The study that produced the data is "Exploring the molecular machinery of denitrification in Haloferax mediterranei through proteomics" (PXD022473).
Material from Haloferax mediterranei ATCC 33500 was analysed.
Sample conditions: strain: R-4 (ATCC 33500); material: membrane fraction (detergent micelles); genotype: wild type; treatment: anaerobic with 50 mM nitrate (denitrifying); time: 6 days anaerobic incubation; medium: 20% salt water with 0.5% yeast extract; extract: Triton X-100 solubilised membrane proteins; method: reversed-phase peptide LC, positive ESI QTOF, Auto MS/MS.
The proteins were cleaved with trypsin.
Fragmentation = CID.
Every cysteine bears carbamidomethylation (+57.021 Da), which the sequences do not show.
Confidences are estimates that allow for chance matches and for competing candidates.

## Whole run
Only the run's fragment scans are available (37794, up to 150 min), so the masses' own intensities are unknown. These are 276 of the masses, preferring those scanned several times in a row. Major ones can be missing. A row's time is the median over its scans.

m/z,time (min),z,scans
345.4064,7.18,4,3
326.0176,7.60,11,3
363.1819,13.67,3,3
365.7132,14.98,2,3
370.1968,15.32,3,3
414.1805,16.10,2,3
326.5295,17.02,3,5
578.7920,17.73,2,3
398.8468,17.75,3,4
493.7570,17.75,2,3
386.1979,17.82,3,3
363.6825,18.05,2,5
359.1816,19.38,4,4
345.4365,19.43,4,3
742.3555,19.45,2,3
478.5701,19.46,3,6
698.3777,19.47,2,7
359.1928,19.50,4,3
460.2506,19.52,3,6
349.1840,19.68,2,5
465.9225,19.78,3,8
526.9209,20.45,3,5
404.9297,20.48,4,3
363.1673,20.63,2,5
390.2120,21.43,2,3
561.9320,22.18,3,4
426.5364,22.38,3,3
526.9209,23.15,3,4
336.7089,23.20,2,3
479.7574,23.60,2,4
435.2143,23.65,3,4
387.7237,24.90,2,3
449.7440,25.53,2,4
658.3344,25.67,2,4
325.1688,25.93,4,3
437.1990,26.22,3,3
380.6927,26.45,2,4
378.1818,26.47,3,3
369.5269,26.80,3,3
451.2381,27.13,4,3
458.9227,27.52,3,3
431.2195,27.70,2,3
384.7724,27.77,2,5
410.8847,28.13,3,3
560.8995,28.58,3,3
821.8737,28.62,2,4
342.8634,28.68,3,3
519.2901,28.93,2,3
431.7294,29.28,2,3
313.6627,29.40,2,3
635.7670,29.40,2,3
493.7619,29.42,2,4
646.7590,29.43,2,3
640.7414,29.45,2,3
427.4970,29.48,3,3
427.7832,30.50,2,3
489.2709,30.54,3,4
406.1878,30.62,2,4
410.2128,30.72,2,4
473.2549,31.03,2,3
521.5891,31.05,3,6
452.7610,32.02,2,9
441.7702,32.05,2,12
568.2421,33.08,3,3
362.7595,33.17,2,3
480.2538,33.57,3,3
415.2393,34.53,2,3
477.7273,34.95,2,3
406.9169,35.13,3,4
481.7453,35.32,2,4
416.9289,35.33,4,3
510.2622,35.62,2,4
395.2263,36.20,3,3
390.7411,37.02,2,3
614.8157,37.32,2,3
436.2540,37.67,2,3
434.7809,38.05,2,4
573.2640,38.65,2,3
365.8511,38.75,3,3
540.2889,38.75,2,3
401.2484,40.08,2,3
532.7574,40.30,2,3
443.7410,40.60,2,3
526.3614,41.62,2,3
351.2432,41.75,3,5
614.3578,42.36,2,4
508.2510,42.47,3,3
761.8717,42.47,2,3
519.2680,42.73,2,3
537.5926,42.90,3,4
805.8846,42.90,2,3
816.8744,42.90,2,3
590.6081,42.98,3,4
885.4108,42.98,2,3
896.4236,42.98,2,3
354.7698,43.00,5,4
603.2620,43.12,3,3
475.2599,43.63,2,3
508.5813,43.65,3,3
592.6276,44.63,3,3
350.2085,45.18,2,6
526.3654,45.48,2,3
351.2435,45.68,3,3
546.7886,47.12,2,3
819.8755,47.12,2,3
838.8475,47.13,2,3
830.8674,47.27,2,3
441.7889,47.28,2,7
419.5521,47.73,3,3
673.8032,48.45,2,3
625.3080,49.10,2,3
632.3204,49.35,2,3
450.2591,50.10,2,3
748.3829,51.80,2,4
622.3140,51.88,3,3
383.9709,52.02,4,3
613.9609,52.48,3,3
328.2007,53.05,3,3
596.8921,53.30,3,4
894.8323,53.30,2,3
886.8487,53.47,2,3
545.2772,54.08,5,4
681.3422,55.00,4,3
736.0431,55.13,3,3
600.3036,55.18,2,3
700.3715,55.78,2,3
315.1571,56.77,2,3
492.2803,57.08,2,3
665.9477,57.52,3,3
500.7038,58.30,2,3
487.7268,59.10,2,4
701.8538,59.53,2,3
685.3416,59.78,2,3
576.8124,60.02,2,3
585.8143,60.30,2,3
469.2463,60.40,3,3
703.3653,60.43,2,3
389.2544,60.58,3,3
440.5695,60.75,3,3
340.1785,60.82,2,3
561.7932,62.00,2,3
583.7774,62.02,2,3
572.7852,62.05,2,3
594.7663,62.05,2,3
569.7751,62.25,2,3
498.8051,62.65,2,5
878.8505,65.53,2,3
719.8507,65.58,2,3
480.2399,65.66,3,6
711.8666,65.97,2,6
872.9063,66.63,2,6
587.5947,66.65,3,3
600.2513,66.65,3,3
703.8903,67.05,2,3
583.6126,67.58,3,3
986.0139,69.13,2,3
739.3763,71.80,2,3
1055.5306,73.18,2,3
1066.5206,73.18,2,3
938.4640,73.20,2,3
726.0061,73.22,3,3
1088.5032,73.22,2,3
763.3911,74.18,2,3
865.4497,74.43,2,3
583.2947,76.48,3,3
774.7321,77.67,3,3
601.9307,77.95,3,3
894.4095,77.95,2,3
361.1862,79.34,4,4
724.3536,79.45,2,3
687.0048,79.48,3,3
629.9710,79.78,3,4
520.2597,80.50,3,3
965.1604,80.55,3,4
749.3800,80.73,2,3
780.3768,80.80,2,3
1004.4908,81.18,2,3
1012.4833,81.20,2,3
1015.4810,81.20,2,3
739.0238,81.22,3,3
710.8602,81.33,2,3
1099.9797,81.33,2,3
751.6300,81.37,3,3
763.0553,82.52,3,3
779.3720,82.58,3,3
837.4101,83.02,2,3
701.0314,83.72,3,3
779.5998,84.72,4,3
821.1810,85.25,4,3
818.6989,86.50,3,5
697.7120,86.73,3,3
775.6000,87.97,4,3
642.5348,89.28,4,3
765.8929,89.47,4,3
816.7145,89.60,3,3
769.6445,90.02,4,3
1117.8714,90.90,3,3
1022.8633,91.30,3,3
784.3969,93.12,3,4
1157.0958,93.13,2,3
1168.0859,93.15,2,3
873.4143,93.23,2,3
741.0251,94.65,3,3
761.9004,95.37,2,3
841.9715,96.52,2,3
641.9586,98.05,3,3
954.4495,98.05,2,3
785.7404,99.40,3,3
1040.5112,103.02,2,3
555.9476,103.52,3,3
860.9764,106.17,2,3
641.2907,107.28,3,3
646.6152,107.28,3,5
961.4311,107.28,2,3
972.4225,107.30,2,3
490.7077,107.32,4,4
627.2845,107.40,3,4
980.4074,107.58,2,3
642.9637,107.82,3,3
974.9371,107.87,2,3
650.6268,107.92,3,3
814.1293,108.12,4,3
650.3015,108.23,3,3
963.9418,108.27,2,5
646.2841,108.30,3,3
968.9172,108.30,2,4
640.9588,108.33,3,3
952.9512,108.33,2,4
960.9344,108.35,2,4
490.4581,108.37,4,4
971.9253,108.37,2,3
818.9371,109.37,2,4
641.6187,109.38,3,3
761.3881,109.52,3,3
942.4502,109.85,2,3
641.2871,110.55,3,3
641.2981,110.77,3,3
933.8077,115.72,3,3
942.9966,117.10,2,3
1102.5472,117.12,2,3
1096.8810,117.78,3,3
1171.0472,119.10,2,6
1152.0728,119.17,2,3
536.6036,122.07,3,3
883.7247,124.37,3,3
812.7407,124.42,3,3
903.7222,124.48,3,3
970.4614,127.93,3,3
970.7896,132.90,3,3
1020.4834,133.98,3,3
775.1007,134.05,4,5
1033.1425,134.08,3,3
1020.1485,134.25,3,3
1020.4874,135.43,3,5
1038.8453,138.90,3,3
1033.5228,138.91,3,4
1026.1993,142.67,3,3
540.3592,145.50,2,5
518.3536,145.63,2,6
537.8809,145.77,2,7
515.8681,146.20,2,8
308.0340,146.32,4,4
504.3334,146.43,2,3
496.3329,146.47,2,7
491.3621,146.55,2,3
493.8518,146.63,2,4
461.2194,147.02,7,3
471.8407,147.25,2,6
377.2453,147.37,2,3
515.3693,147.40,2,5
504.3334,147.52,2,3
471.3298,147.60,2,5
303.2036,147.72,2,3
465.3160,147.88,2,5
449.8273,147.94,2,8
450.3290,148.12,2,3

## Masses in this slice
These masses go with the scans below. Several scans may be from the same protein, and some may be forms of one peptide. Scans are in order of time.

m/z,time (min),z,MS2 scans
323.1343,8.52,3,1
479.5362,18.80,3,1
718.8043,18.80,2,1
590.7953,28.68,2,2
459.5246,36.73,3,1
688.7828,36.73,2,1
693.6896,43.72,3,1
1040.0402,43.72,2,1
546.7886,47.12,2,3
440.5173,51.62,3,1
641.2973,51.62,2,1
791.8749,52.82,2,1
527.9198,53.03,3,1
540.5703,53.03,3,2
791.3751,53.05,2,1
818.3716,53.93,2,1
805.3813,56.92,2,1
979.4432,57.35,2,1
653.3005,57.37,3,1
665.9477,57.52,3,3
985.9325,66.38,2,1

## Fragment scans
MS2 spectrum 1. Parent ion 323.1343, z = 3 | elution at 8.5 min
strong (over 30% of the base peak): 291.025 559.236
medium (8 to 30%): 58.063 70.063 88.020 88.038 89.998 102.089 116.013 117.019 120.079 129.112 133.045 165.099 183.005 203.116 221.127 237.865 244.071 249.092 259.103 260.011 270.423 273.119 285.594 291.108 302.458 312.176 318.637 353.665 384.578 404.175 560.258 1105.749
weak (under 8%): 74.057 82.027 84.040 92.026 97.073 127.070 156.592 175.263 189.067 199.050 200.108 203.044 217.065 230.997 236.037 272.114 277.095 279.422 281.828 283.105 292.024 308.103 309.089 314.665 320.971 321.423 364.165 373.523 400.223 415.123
Top candidate: CTFCSHR
Certainty: 0.95
Not ruled out: none
Protein: 4Fe-4S dicluster domain-containing protein (hmoA, I3R6N9)
Identified fragments: [(120.079, "immonium F"), (129.112, "immonium R"), (133.045, "a1"), (156.592, "y2++"), (200.108, "y3++"), (244.071, "b2-H2O"), (312.176, "y2"), (404.175, "y6++"), (559.236, "y4")]

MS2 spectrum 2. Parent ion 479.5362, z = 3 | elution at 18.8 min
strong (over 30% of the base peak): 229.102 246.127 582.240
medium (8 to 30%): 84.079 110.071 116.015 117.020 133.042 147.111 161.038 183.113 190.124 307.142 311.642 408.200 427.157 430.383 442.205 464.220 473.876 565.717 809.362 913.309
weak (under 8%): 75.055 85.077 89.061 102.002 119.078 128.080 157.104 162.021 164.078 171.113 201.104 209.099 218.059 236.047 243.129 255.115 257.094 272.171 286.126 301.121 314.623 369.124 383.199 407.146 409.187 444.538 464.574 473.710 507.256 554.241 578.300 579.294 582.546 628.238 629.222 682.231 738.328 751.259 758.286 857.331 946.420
Top candidate: CIGCHACAVTCK
Certainty: 0.99
Not ruled out: none
Protein: 4Fe-4S dicluster domain-containing protein (hmoA, I3R6N9)
Identified fragments: [(84.079, "immonium K-NH3"), (110.071, "immonium H"), (133.042, "a1"), (147.111, "y1"), (171.113, "IG internal"), (218.059, "GC internal"), (246.127, "a2"), (307.142, "y2"), (314.623, "b5++"), (473.710, "y8++"), (507.256, "y4"), (578.300, "y5"), (582.240, "y10++"), (628.238, "b5"), (738.328, "y6"), (809.362, "y7"), (946.420, "y8")]

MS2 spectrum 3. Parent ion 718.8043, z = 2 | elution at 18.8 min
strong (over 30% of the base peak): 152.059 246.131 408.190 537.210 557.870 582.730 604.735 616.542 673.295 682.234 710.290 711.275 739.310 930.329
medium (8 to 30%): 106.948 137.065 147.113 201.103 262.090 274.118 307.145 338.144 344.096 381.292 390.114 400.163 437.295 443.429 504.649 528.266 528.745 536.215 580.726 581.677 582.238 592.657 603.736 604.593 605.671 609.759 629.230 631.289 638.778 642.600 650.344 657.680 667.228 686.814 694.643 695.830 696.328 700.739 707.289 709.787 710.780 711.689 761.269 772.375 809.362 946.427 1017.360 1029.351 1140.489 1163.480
The same neutral mass as scan 2, in a different charge state and at about the same time. Recurring here: scan 2's y1, y2, y7, y8 and y10++.
Top candidate: CIGCHACAVTCK
Certainty: 0.99
Not ruled out: none
Protein: 4Fe-4S dicluster domain-containing protein (hmoA, I3R6N9)
Identified fragments: [(147.113, "y1"), (246.131, "a2"), (274.118, "b2"), (307.145, "y2"), (408.190, "y3"), (582.238, "y10++"), (638.778, "y11++"), (709.787, "p-H2O++"), (710.290, "p-NH3++"), (809.362, "y7"), (930.329, "b8"), (946.427, "y8"), (1163.480, "y10")]

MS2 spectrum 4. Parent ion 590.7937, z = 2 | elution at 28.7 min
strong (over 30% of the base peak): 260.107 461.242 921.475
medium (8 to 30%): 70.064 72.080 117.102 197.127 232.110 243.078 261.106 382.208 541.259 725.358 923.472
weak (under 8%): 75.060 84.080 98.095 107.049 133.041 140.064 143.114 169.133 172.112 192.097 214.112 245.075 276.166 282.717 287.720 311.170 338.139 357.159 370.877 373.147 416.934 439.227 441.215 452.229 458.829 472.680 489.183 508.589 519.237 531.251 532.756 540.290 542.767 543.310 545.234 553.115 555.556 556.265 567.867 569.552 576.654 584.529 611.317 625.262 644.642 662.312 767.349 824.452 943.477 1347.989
Top candidate: VCPVNATYTR
Certainty: 0.99
Not ruled out: none
Protein: 4Fe-4S dicluster domain-containing protein (hmoA, I3R6N9)
Identified fragments: [(70.064, "immonium P"), (72.080, "immonium V"), (169.133, "PV-CO internal"), (197.127, "PV internal"), (232.110, "a2"), (260.107, "b2"), (276.166, "y2"), (311.170, "PVN internal"), (357.159, "b3"), (382.208, "PVNA internal"), (439.227, "y3"), (461.242, "y8++"), (541.259, "y9++"), (611.317, "y5"), (725.358, "y6"), (921.475, "y8")]

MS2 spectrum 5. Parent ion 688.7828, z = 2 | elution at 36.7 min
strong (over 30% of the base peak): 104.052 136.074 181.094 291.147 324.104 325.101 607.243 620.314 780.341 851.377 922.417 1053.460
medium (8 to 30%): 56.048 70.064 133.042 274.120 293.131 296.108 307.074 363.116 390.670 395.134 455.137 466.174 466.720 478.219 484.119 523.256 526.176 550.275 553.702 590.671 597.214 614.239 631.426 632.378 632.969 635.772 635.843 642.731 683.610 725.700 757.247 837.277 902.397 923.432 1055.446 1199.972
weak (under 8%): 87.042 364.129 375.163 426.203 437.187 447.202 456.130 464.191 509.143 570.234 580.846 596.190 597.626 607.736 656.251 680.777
Top candidate: YCMAACPYNAR
Certainty: 0.99
Not ruled out: none
Protein: 4Fe-4S dicluster domain-containing protein (hmoA, I3R6N9)
Identified fragments: [(70.064, "immonium P"), (104.052, "immonium M"), (133.042, "immonium C(cam)"), (136.074, "immonium Y"), (274.120, "MAA internal"), (296.108, "a2"), (324.104, "b2"), (363.116, "CMA internal"), (375.163, "PYN internal"), (390.670, "y6++"), (426.203, "y7++"), (455.137, "b3"), (523.256, "y4"), (526.176, "b4"), (597.214, "b5"), (607.243, "y10++"), (620.314, "y5"), (757.247, "b6"), (780.341, "y6"), (851.377, "y7"), (922.417, "y8"), (1053.460, "y9")]

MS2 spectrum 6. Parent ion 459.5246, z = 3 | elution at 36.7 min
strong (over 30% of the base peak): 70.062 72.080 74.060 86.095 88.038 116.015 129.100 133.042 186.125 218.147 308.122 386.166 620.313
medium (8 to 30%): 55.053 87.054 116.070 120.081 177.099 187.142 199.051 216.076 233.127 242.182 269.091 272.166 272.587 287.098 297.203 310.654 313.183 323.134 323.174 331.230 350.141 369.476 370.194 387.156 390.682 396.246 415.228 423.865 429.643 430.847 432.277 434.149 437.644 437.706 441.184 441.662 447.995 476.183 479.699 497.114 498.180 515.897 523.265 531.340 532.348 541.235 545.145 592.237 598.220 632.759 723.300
Top candidate: YCMAACPYNAR
Certainty: 0.90
Not ruled out: none
Protein: 4Fe-4S dicluster domain-containing protein (hmoA, I3R6N9)
Identified fragments: [(70.062, "immonium P"), (87.054, "immonium N"), (133.042, "immonium C(cam)"), (390.682, "y6++"), (523.265, "y4"), (620.313, "y5")]

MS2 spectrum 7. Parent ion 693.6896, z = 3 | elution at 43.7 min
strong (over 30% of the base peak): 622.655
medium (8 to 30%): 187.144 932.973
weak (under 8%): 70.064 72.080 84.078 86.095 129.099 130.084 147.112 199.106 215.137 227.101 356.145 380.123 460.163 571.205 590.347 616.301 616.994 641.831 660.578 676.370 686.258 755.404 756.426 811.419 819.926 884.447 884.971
Top candidate: TIPEEGTGDVPARPQGVVEK
Certainty: 0.90
Not ruled out: none
Protein: 4Fe-4S dicluster domain-containing protein (hmoA, I3R6N9)
Identified fragments: [(70.064, "immonium P"), (72.080, "immonium V"), (86.095, "immonium L/I"), (130.084, "y1-NH3"), (147.112, "y1"), (187.144, "a2"), (215.137, "b2"), (356.145, "PEE internal"), (590.347, "y11++"), (676.370, "y13++"), (755.404, "y15++"), (756.426, "y7"), (811.419, "y16-NH3++"), (819.926, "y16++"), (884.447, "y17++"), (932.973, "y18++")]

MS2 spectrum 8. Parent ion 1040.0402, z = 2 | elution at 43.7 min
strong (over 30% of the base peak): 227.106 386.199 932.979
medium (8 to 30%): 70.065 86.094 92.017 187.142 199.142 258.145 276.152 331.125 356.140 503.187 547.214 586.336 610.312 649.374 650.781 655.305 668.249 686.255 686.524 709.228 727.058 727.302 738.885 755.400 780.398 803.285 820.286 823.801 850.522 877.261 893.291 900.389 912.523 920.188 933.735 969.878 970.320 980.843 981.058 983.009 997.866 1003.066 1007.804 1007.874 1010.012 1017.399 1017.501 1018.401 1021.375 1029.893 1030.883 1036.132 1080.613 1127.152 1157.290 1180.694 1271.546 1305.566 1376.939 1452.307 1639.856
Top candidate: TIPEEGTGDVPARPQGVVEK
Certainty: 0.90
Not ruled out: none
Protein: 4Fe-4S dicluster domain-containing protein (hmoA, I3R6N9)
Identified fragments: [(70.065, "immonium P"), (86.094, "immonium L/I"), (187.142, "a2"), (258.145, "y2-H2O"), (276.152, "y2"), (331.125, "GTGD internal"), (610.312, "PQGVVE internal"), (755.400, "y15++"), (900.389, "b9"), (912.523, "y8"), (932.979, "y18++"), (1080.613, "y10")]

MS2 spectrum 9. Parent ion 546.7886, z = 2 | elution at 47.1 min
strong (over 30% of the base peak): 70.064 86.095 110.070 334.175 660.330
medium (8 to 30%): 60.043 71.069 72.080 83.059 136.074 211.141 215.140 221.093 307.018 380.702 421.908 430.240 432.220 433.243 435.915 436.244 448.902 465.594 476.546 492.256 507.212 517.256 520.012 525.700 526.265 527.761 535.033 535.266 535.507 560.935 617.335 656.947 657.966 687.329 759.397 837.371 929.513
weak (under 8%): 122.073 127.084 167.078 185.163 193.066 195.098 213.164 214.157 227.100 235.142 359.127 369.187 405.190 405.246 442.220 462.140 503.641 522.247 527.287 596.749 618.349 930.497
Top candidate: YGLVIDQER
Certainty: 0.99
Not ruled out: none
Protein: 4Fe-4S dicluster domain-containing protein (hmoA, I3R6N9)
Identified fragments: [(72.080, "immonium V"), (86.095, "immonium L/I"), (136.074, "immonium Y"), (221.093, "b2"), (334.175, "b3"), (405.246, "a4"), (432.220, "y3"), (433.243, "b4"), (660.330, "y5"), (759.397, "y6"), (929.513, "y8")]

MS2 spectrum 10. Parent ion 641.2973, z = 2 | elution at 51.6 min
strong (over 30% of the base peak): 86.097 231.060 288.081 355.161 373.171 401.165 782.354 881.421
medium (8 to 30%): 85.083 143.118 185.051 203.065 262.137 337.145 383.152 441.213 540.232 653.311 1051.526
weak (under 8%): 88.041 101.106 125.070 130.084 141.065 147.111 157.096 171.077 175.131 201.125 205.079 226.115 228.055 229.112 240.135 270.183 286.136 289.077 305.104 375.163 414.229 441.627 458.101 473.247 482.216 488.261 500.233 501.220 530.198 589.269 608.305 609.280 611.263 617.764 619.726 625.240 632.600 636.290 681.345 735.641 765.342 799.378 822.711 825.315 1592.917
Top candidate: DDGIVEIDYDK
Certainty: 0.99
Not ruled out: none
Protein: 4Fe-4S dicluster domain-containing protein (hmoA, I3R6N9)
Identified fragments: [(86.097, "immonium L/I"), (88.041, "a1"), (101.106, "immonium K"), (130.084, "y1-NH3"), (147.111, "y1"), (203.065, "a2"), (231.060, "b2"), (262.137, "y2"), (288.081, "b3"), (373.171, "a4"), (383.152, "b4-H2O"), (401.165, "b4"), (441.213, "y7++"), (500.233, "b5"), (540.232, "y4"), (611.263, "b6-H2O"), (636.290, "y5-NH3"), (653.311, "y5"), (782.354, "y6"), (881.421, "y7"), (1051.526, "y9")]

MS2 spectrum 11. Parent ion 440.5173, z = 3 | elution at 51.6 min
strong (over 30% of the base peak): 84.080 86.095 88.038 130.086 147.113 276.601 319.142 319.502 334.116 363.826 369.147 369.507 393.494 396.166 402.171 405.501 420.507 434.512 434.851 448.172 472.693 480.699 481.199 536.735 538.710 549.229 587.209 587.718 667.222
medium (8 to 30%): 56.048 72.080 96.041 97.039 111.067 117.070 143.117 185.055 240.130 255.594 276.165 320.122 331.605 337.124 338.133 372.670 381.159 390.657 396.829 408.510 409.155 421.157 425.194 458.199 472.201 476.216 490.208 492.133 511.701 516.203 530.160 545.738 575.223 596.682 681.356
Top candidate: unknown

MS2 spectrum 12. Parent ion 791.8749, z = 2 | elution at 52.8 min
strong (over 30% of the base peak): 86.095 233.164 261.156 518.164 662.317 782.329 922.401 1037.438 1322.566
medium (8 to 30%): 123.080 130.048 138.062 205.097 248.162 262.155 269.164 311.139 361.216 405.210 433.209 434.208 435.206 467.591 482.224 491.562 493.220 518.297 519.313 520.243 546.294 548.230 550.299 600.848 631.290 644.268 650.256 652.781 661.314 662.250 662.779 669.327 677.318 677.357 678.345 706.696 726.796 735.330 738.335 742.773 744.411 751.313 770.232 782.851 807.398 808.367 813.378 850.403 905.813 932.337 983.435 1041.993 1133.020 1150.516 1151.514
Top candidate: IFGDLDN(+0.98)EESTVSR
Certainty: 0.80
Not ruled out: none
Protein: 4Fe-4S dicluster domain-containing protein (hmoA, I3R6N9), if the peptide is right
Identified fragments: [(86.095, "immonium L/I"), (205.097, "FG internal"), (233.164, "a2"), (261.156, "b2"), (262.155, "y2"), (361.216, "y3"), (433.209, "b4"), (518.297, "a5"), (546.294, "b5"), (652.781, "y12-H2O++"), (661.314, "b6"), (678.345, "y6"), (726.796, "y13-NH3++"), (735.330, "y13++"), (782.851, "p-H2O++"), (807.398, "y7"), (922.401, "y8"), (1037.438, "y9"), (1150.516, "y10"), (1322.566, "y12")]

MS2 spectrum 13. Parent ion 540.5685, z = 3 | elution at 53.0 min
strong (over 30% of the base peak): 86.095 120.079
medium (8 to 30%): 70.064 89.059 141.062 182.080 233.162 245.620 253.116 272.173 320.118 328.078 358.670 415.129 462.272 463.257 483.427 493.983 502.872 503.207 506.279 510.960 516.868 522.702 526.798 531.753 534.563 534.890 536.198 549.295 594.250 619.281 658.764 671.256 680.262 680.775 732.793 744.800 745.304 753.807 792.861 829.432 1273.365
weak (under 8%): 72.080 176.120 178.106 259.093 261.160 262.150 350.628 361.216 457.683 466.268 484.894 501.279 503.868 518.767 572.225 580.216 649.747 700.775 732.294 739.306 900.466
Top candidate: IFGDLDNEESTVSR plus a calcium ion in place of two protons (+37.947 Da), site not determined
Certainty: 0.90
Not ruled out: none
Protein: 4Fe-4S dicluster domain-containing protein (hmoA, I3R6N9)
Identified fragments: [(72.080, "immonium V"), (86.095, "immonium L/I"), (120.079, "immonium F"), (233.162, "a2"), (259.093, "EE internal"), (261.160, "b2"), (262.150, "y2"), (361.216, "y3"), (462.272, "y4"), (502.872, "y13+++"), (503.207, "y13+++ isotope"), (534.563, "p-H2O+++"), (534.890, "p-NH3+++"), (549.295, "y5"), (594.250, "y10++"), (671.256, "y12-H2O++"), (680.262, "y12++"), (744.800, "y13-H2O++"), (745.304, "y13-NH3++"), (753.807, "y13++")]

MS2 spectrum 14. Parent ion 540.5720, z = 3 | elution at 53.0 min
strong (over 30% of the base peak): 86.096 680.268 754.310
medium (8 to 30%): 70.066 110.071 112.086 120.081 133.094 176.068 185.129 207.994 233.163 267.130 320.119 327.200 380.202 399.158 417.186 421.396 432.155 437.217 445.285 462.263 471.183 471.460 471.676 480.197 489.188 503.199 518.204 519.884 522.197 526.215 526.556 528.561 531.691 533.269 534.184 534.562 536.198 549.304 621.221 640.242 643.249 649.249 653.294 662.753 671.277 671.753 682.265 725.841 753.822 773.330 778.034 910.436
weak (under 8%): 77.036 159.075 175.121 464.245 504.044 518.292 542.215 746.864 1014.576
Top candidate: IFGDLDNEESTVSR, carrying a potassium ion in place of a proton (+37.956 Da) at an undetermined site
Certainty: 0.35
Not ruled out: none
Protein: 4Fe-4S dicluster domain-containing protein (hmoA, I3R6N9), if the peptide is right
Identified fragments: [(86.096, "immonium L/I"), (112.086, "immonium R-NH3"), (120.081, "immonium F"), (175.121, "y1"), (233.163, "a2"), (462.263, "y4"), (471.183, "y8-H2O++"), (471.676, "y8-NH3++"), (480.197, "y8++"), (534.562, "p-H2O+++"), (549.304, "y5"), (643.249, "y11-NH3++"), (671.277, "y12-H2O++"), (671.753, "y12-NH3++"), (680.268, "y12++"), (753.822, "y13++")]

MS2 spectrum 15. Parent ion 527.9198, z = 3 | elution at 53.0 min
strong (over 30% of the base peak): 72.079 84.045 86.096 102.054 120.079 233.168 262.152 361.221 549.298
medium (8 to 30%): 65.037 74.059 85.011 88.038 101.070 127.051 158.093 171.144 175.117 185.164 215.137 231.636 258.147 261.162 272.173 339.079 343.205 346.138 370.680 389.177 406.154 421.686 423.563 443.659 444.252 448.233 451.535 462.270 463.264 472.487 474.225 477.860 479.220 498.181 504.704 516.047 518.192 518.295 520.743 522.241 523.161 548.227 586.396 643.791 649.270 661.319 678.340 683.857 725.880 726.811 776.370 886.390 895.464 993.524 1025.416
Against scan 13, this peptide measures about 37.95 Da lighter. Recurring here: that scan's b2, y2, y3, y4 and y5.
Top candidate: IFGDLDNEESTVSR
Certainty: 0.99
Not ruled out: none
Protein: 4Fe-4S dicluster domain-containing protein (hmoA, I3R6N9)
Identified fragments: [(72.079, "immonium V"), (74.059, "immonium T"), (84.045, "immonium E-H2O"), (86.096, "immonium L/I"), (88.038, "immonium D"), (102.054, "immonium E"), (120.079, "immonium F"), (158.093, "y1-NH3"), (175.117, "y1"), (231.636, "y4++"), (233.168, "a2"), (261.162, "b2"), (262.152, "y2"), (343.205, "y3-H2O"), (361.221, "y3"), (444.252, "y4-H2O"), (462.270, "y4"), (522.241, "p-NH3+++"), (549.298, "y5"), (661.319, "b6"), (678.340, "y6"), (886.390, "b8-H2O")]

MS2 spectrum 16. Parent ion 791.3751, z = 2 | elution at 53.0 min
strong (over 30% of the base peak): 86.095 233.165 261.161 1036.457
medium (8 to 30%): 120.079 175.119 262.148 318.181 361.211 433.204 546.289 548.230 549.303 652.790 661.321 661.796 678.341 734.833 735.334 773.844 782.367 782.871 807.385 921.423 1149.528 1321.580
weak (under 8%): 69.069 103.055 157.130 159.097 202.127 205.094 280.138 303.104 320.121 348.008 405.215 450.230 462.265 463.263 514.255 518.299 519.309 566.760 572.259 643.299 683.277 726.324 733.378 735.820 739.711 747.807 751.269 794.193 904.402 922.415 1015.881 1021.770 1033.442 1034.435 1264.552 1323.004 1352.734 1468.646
The same neutral mass as scan 15, at another charge and at about the same time. The peaks in common include that scan's b2, b6, y1, y2, y4, y5 and y6.
Top candidate: IFGDLDNEESTVSR
Certainty: 0.99
Not ruled out: none
Protein: 4Fe-4S dicluster domain-containing protein (hmoA, I3R6N9)
Identified fragments: [(86.095, "immonium L/I"), (120.079, "immonium F"), (175.119, "y1"), (233.165, "a2"), (261.161, "b2"), (262.148, "y2"), (318.181, "b3"), (320.121, "FGD internal"), (405.215, "a4"), (433.204, "b4"), (462.265, "y4"), (518.299, "a5"), (546.289, "b5"), (549.303, "y5"), (566.760, "y10-NH3++"), (643.299, "b6-H2O"), (652.790, "y12-NH3++"), (661.321, "b6"), (678.341, "y6"), (726.324, "y13-NH3++"), (734.833, "y13++"), (735.334, "y13++ isotope"), (782.367, "p-H2O++"), (782.871, "p-NH3++"), (807.385, "y7"), (904.402, "b8"), (921.423, "y8"), (1033.442, "b9"), (1036.457, "y9"), (1149.528, "y10"), (1264.552, "y11"), (1321.580, "y12"), (1468.646, "y13")]

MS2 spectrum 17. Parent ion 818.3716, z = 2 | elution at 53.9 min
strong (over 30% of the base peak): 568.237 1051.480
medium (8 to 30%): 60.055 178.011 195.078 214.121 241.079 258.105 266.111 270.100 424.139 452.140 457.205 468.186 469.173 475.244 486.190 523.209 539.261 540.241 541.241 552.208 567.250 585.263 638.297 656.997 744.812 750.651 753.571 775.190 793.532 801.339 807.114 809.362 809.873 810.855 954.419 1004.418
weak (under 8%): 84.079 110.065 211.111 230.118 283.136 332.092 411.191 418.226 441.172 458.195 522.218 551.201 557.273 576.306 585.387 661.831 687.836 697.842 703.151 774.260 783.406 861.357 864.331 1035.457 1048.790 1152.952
Top candidate: QENNVPMGQYWNR
Certainty: 0.99
Not ruled out: none
Protein: 4Fe-4S dicluster domain-containing protein (hmoA, I3R6N9)
Identified fragments: [(230.118, "a2"), (241.079, "b2-NH3"), (258.105, "b2"), (458.195, "a4"), (468.186, "b4-H2O"), (469.173, "b4-NH3"), (475.244, "y3"), (486.190, "b4"), (567.250, "b5-H2O"), (568.237, "b5-NH3"), (585.263, "b5"), (638.297, "y4"), (809.362, "p-H2O++"), (809.873, "p-NH3++"), (954.419, "y7"), (1051.480, "y8")]

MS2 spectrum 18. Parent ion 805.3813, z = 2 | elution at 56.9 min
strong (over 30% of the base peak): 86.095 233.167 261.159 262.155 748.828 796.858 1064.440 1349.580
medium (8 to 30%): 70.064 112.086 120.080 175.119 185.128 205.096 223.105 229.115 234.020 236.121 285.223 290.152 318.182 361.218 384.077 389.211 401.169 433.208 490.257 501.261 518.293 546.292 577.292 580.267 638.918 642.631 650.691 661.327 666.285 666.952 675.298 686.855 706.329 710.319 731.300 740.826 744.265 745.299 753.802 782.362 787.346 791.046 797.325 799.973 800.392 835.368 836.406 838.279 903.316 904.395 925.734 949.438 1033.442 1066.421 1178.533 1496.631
Top candidate: IFGDLDNEESTVS(+27.99)R
Certainty: 0.40
Not ruled out: IFGDLDNEEST(+27.99)VSR 0.30; IFGDLDNEES(+27.99)TVSR 0.15
Protein: 4Fe-4S dicluster domain-containing protein (hmoA, I3R6N9)
Identified fragments for the leading candidate: [(86.095, "immonium L/I"), (112.086, "immonium R-NH3"), (120.080, "immonium F"), (175.119, "y1"), (205.096, "FG internal"), (233.167, "a2"), (261.159, "b2"), (290.152, "y2"), (318.182, "b3"), (389.211, "y3"), (401.169, "GDLD internal"), (433.208, "b4"), (490.257, "y4"), (518.293, "a5"), (546.292, "b5"), (577.292, "y5"), (580.267, "y10-H2O++"), (661.327, "b6"), (666.285, "y12-H2O++"), (675.298, "y12++"), (706.329, "y6"), (748.828, "y13++"), (796.858, "p-NH3++"), (835.368, "y7"), (904.395, "b8"), (949.438, "y8"), (1033.442, "b9"), (1064.440, "y9"), (1349.580, "y12"), (1496.631, "y13")]

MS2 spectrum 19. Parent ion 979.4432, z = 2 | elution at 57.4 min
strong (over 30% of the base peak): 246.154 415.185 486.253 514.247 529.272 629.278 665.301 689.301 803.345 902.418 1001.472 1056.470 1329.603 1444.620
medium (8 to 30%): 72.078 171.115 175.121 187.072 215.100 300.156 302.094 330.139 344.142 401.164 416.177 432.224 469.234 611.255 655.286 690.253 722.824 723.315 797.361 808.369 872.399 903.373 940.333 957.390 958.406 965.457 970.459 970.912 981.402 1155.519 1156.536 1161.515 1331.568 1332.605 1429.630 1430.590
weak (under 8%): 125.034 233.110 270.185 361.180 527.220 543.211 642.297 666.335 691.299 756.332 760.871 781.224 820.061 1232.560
Top candidate: VDEGLDPACVVNCPADAR
Certainty: 0.99
Not ruled out: none
Protein: 4Fe-4S dicluster domain-containing protein (hmoA, I3R6N9)
Identified fragments: [(175.121, "y1"), (187.072, "EG internal"), (215.100, "b2"), (246.154, "y2"), (300.156, "EGL internal"), (344.142, "b3"), (361.180, "y3"), (401.164, "b4"), (432.224, "y4"), (486.253, "a5"), (514.247, "b5"), (529.272, "y5"), (611.255, "b6-H2O"), (629.278, "b6"), (665.301, "y12++"), (689.301, "y6"), (722.824, "y13++"), (797.361, "b8"), (803.345, "y7"), (872.399, "y16++"), (902.418, "y8"), (957.390, "b9"), (970.912, "p-NH3++"), (1001.472, "y9"), (1056.470, "b10"), (1155.519, "b11"), (1161.515, "y10"), (1232.560, "y11"), (1329.603, "y12"), (1429.630, "b13"), (1444.620, "y13")]

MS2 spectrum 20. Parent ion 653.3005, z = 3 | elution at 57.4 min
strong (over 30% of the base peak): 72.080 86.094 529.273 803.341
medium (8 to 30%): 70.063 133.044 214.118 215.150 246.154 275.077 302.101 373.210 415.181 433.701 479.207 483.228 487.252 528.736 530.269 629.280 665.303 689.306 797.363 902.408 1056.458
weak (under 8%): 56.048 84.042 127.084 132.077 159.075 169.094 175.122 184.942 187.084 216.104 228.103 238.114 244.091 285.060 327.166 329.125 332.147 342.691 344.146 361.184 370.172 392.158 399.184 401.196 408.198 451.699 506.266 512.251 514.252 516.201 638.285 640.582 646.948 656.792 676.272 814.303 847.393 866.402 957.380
Same neutral mass as scan 19, in a different charge state and at about the same time. The peaks in common include that scan's y1, y2, y3, y5, y6, y7, y8 and y12++.
Top candidate: VDEGLDPACVVNCPADAR
Certainty: 0.99
Not ruled out: none
Protein: 4Fe-4S dicluster domain-containing protein (hmoA, I3R6N9)
Identified fragments: [(70.063, "immonium P"), (72.080, "immonium V"), (86.094, "immonium L/I"), (133.044, "immonium C(cam)"), (175.122, "y1"), (214.118, "VN internal"), (246.154, "y2"), (302.101, "DEG internal"), (329.125, "PAC internal"), (344.146, "b3"), (361.184, "y3"), (415.181, "DEGL internal"), (512.251, "y5-NH3"), (514.252, "b5"), (529.273, "y5"), (629.280, "b6"), (656.792, "y12-NH3++"), (665.303, "y12++"), (689.306, "y6"), (797.363, "b8"), (803.341, "y7"), (902.408, "y8"), (957.380, "b9"), (1056.458, "b10")]

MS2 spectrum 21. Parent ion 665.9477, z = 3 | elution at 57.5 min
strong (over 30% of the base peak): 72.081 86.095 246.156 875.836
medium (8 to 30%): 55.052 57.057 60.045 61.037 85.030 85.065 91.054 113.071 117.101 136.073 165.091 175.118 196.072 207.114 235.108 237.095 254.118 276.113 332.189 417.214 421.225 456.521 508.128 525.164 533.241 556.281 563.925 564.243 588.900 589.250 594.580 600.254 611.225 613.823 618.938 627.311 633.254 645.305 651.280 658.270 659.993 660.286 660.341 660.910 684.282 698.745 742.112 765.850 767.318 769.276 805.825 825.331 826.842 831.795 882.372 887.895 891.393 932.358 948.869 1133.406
Top candidate: VDEGLDPACVVNCPADAR + a calcium ion in place of two protons (+37.947 Da) (site open)
Certainty: 0.30
Not ruled out: none
Protein: 4Fe-4S dicluster domain-containing protein (hmoA, I3R6N9), if the peptide is right
Identified fragments: [(72.081, "immonium V"), (86.095, "immonium L/I"), (175.118, "y1"), (246.156, "y2"), (594.580, "y16+++"), (684.282, "y12++"), (826.842, "y15++"), (882.372, "y16-H2O++"), (948.869, "y17++")]

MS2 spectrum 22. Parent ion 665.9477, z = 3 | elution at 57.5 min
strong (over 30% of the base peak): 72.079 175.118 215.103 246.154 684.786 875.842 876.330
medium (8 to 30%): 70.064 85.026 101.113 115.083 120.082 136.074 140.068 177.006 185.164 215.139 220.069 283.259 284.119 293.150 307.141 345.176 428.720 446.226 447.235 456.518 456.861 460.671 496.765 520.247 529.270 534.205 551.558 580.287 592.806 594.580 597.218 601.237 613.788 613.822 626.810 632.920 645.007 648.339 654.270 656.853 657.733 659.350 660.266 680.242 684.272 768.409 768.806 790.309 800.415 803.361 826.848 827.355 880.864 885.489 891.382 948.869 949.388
Top candidate: VDEGLDPACVVNCPADAR with a calcium ion in place of two protons (+37.947 Da) (unlocalised)
Certainty: 0.35
Not ruled out: none
Protein: 4Fe-4S dicluster domain-containing protein (hmoA, I3R6N9), if the peptide is right
Identified fragments: [(70.064, "immonium P"), (72.079, "immonium V"), (175.118, "y1"), (215.103, "b2"), (246.154, "y2"), (529.270, "y5"), (594.580, "y16+++"), (632.920, "y17+++"), (660.266, "p-NH3+++"), (803.361, "y7"), (826.848, "y15++"), (827.355, "y15++ isotope"), (891.382, "y16++"), (948.869, "y17++")]

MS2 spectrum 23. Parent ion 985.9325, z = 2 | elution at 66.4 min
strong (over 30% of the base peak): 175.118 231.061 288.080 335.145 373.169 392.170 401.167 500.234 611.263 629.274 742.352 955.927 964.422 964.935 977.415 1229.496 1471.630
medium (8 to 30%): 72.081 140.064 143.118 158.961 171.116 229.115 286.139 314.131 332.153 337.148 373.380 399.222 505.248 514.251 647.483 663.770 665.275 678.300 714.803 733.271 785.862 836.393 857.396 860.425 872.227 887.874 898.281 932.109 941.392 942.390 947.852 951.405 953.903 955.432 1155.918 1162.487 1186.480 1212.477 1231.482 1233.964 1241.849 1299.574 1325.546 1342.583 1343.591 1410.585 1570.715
Compared with scan 10, this peptide measures about 689.27 Da heavier. Shared peaks include scan 10's b2, b3, b4 and b5. Moved by the same mass: scan 10's y1 to 836.393 (y6 here), y2 to 951.405 (y7 here), y4 to 1229.496 (y9 here), y5 to 1342.583 (y10 here), y6 to 1471.630 (y11 here).
Top candidate: DDGIVEIDYDK(+43.01)CIGCR
Certainty: 0.90
Not ruled out: none
Protein: 4Fe-4S dicluster domain-containing protein (hmoA, I3R6N9)
Identified fragments: [(72.081, "immonium V"), (175.118, "y1"), (229.115, "VE internal"), (231.061, "b2"), (286.139, "DGI internal"), (288.080, "b3"), (335.145, "y2"), (373.169, "a4"), (392.170, "y3"), (399.222, "GIVE internal"), (401.167, "b4"), (500.234, "b5"), (505.248, "y4"), (611.263, "b6-H2O"), (629.274, "b6"), (665.275, "y5"), (742.352, "b7"), (785.862, "y12++"), (836.393, "y6"), (857.396, "b8"), (951.405, "y7"), (977.415, "p-NH3++"), (1212.477, "y9-NH3"), (1229.496, "y9"), (1325.546, "y10-NH3"), (1342.583, "y10"), (1343.591, "y10 isotope"), (1471.630, "y11"), (1570.715, "y12")]

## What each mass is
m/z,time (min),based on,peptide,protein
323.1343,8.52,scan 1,CTFCSHR,hmoA
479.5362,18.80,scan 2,CIGCHACAVTCK,hmoA
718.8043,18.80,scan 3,CIGCHACAVTCK,hmoA
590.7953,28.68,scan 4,VCPVNATYTR,hmoA
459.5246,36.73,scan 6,YCMAACPYNAR,hmoA
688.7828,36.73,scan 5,YCMAACPYNAR,hmoA
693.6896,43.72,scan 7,TIPEEGTGDVPARPQGVVEK,hmoA
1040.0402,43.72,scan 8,TIPEEGTGDVPARPQGVVEK,hmoA
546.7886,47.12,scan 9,YGLVIDQER,hmoA
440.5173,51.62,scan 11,unassigned,-
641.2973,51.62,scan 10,DDGIVEIDYDK,hmoA
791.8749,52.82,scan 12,IFGDLDN(+0.98)EESTVSR (uncertain),"hmoA, if the peptide is right"
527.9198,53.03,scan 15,IFGDLDNEESTVSR,hmoA
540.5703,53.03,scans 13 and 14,IFGDLDNEESTVSR with a calcium ion in place of two protons (+37.947 Da) (unlocalised),hmoA
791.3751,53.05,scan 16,IFGDLDNEESTVSR,hmoA
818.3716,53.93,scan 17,QENNVPMGQYWNR,hmoA
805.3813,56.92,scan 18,IFGDLDNEESTVS(+27.99)R (site uncertain),hmoA
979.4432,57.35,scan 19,VDEGLDPACVVNCPADAR,hmoA
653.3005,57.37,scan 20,VDEGLDPACVVNCPADAR,hmoA
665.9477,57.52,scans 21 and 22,"VDEGLDPACVVNCPADAR and a calcium ion in place of two protons (+37.947 Da), position not fixed by the fragments (only a guess)","hmoA, if the peptide is right"
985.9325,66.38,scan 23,DDGIVEIDYDK(+43.01)CIGCR,hmoA

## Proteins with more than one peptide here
- Scans 1, 2, 3, 4, 5, 6, 7, 8, 9, 10, 13, 15, 16, 17, 18, 19, 20 and 23: 11 peptides of 4Fe-4S dicluster domain-containing protein (hmoA, I3R6N9). These scans cover residues 4-37, 82-118 and 127-185 of its 273 residues. Scans 12, 14, 21 and 22 may belong here too.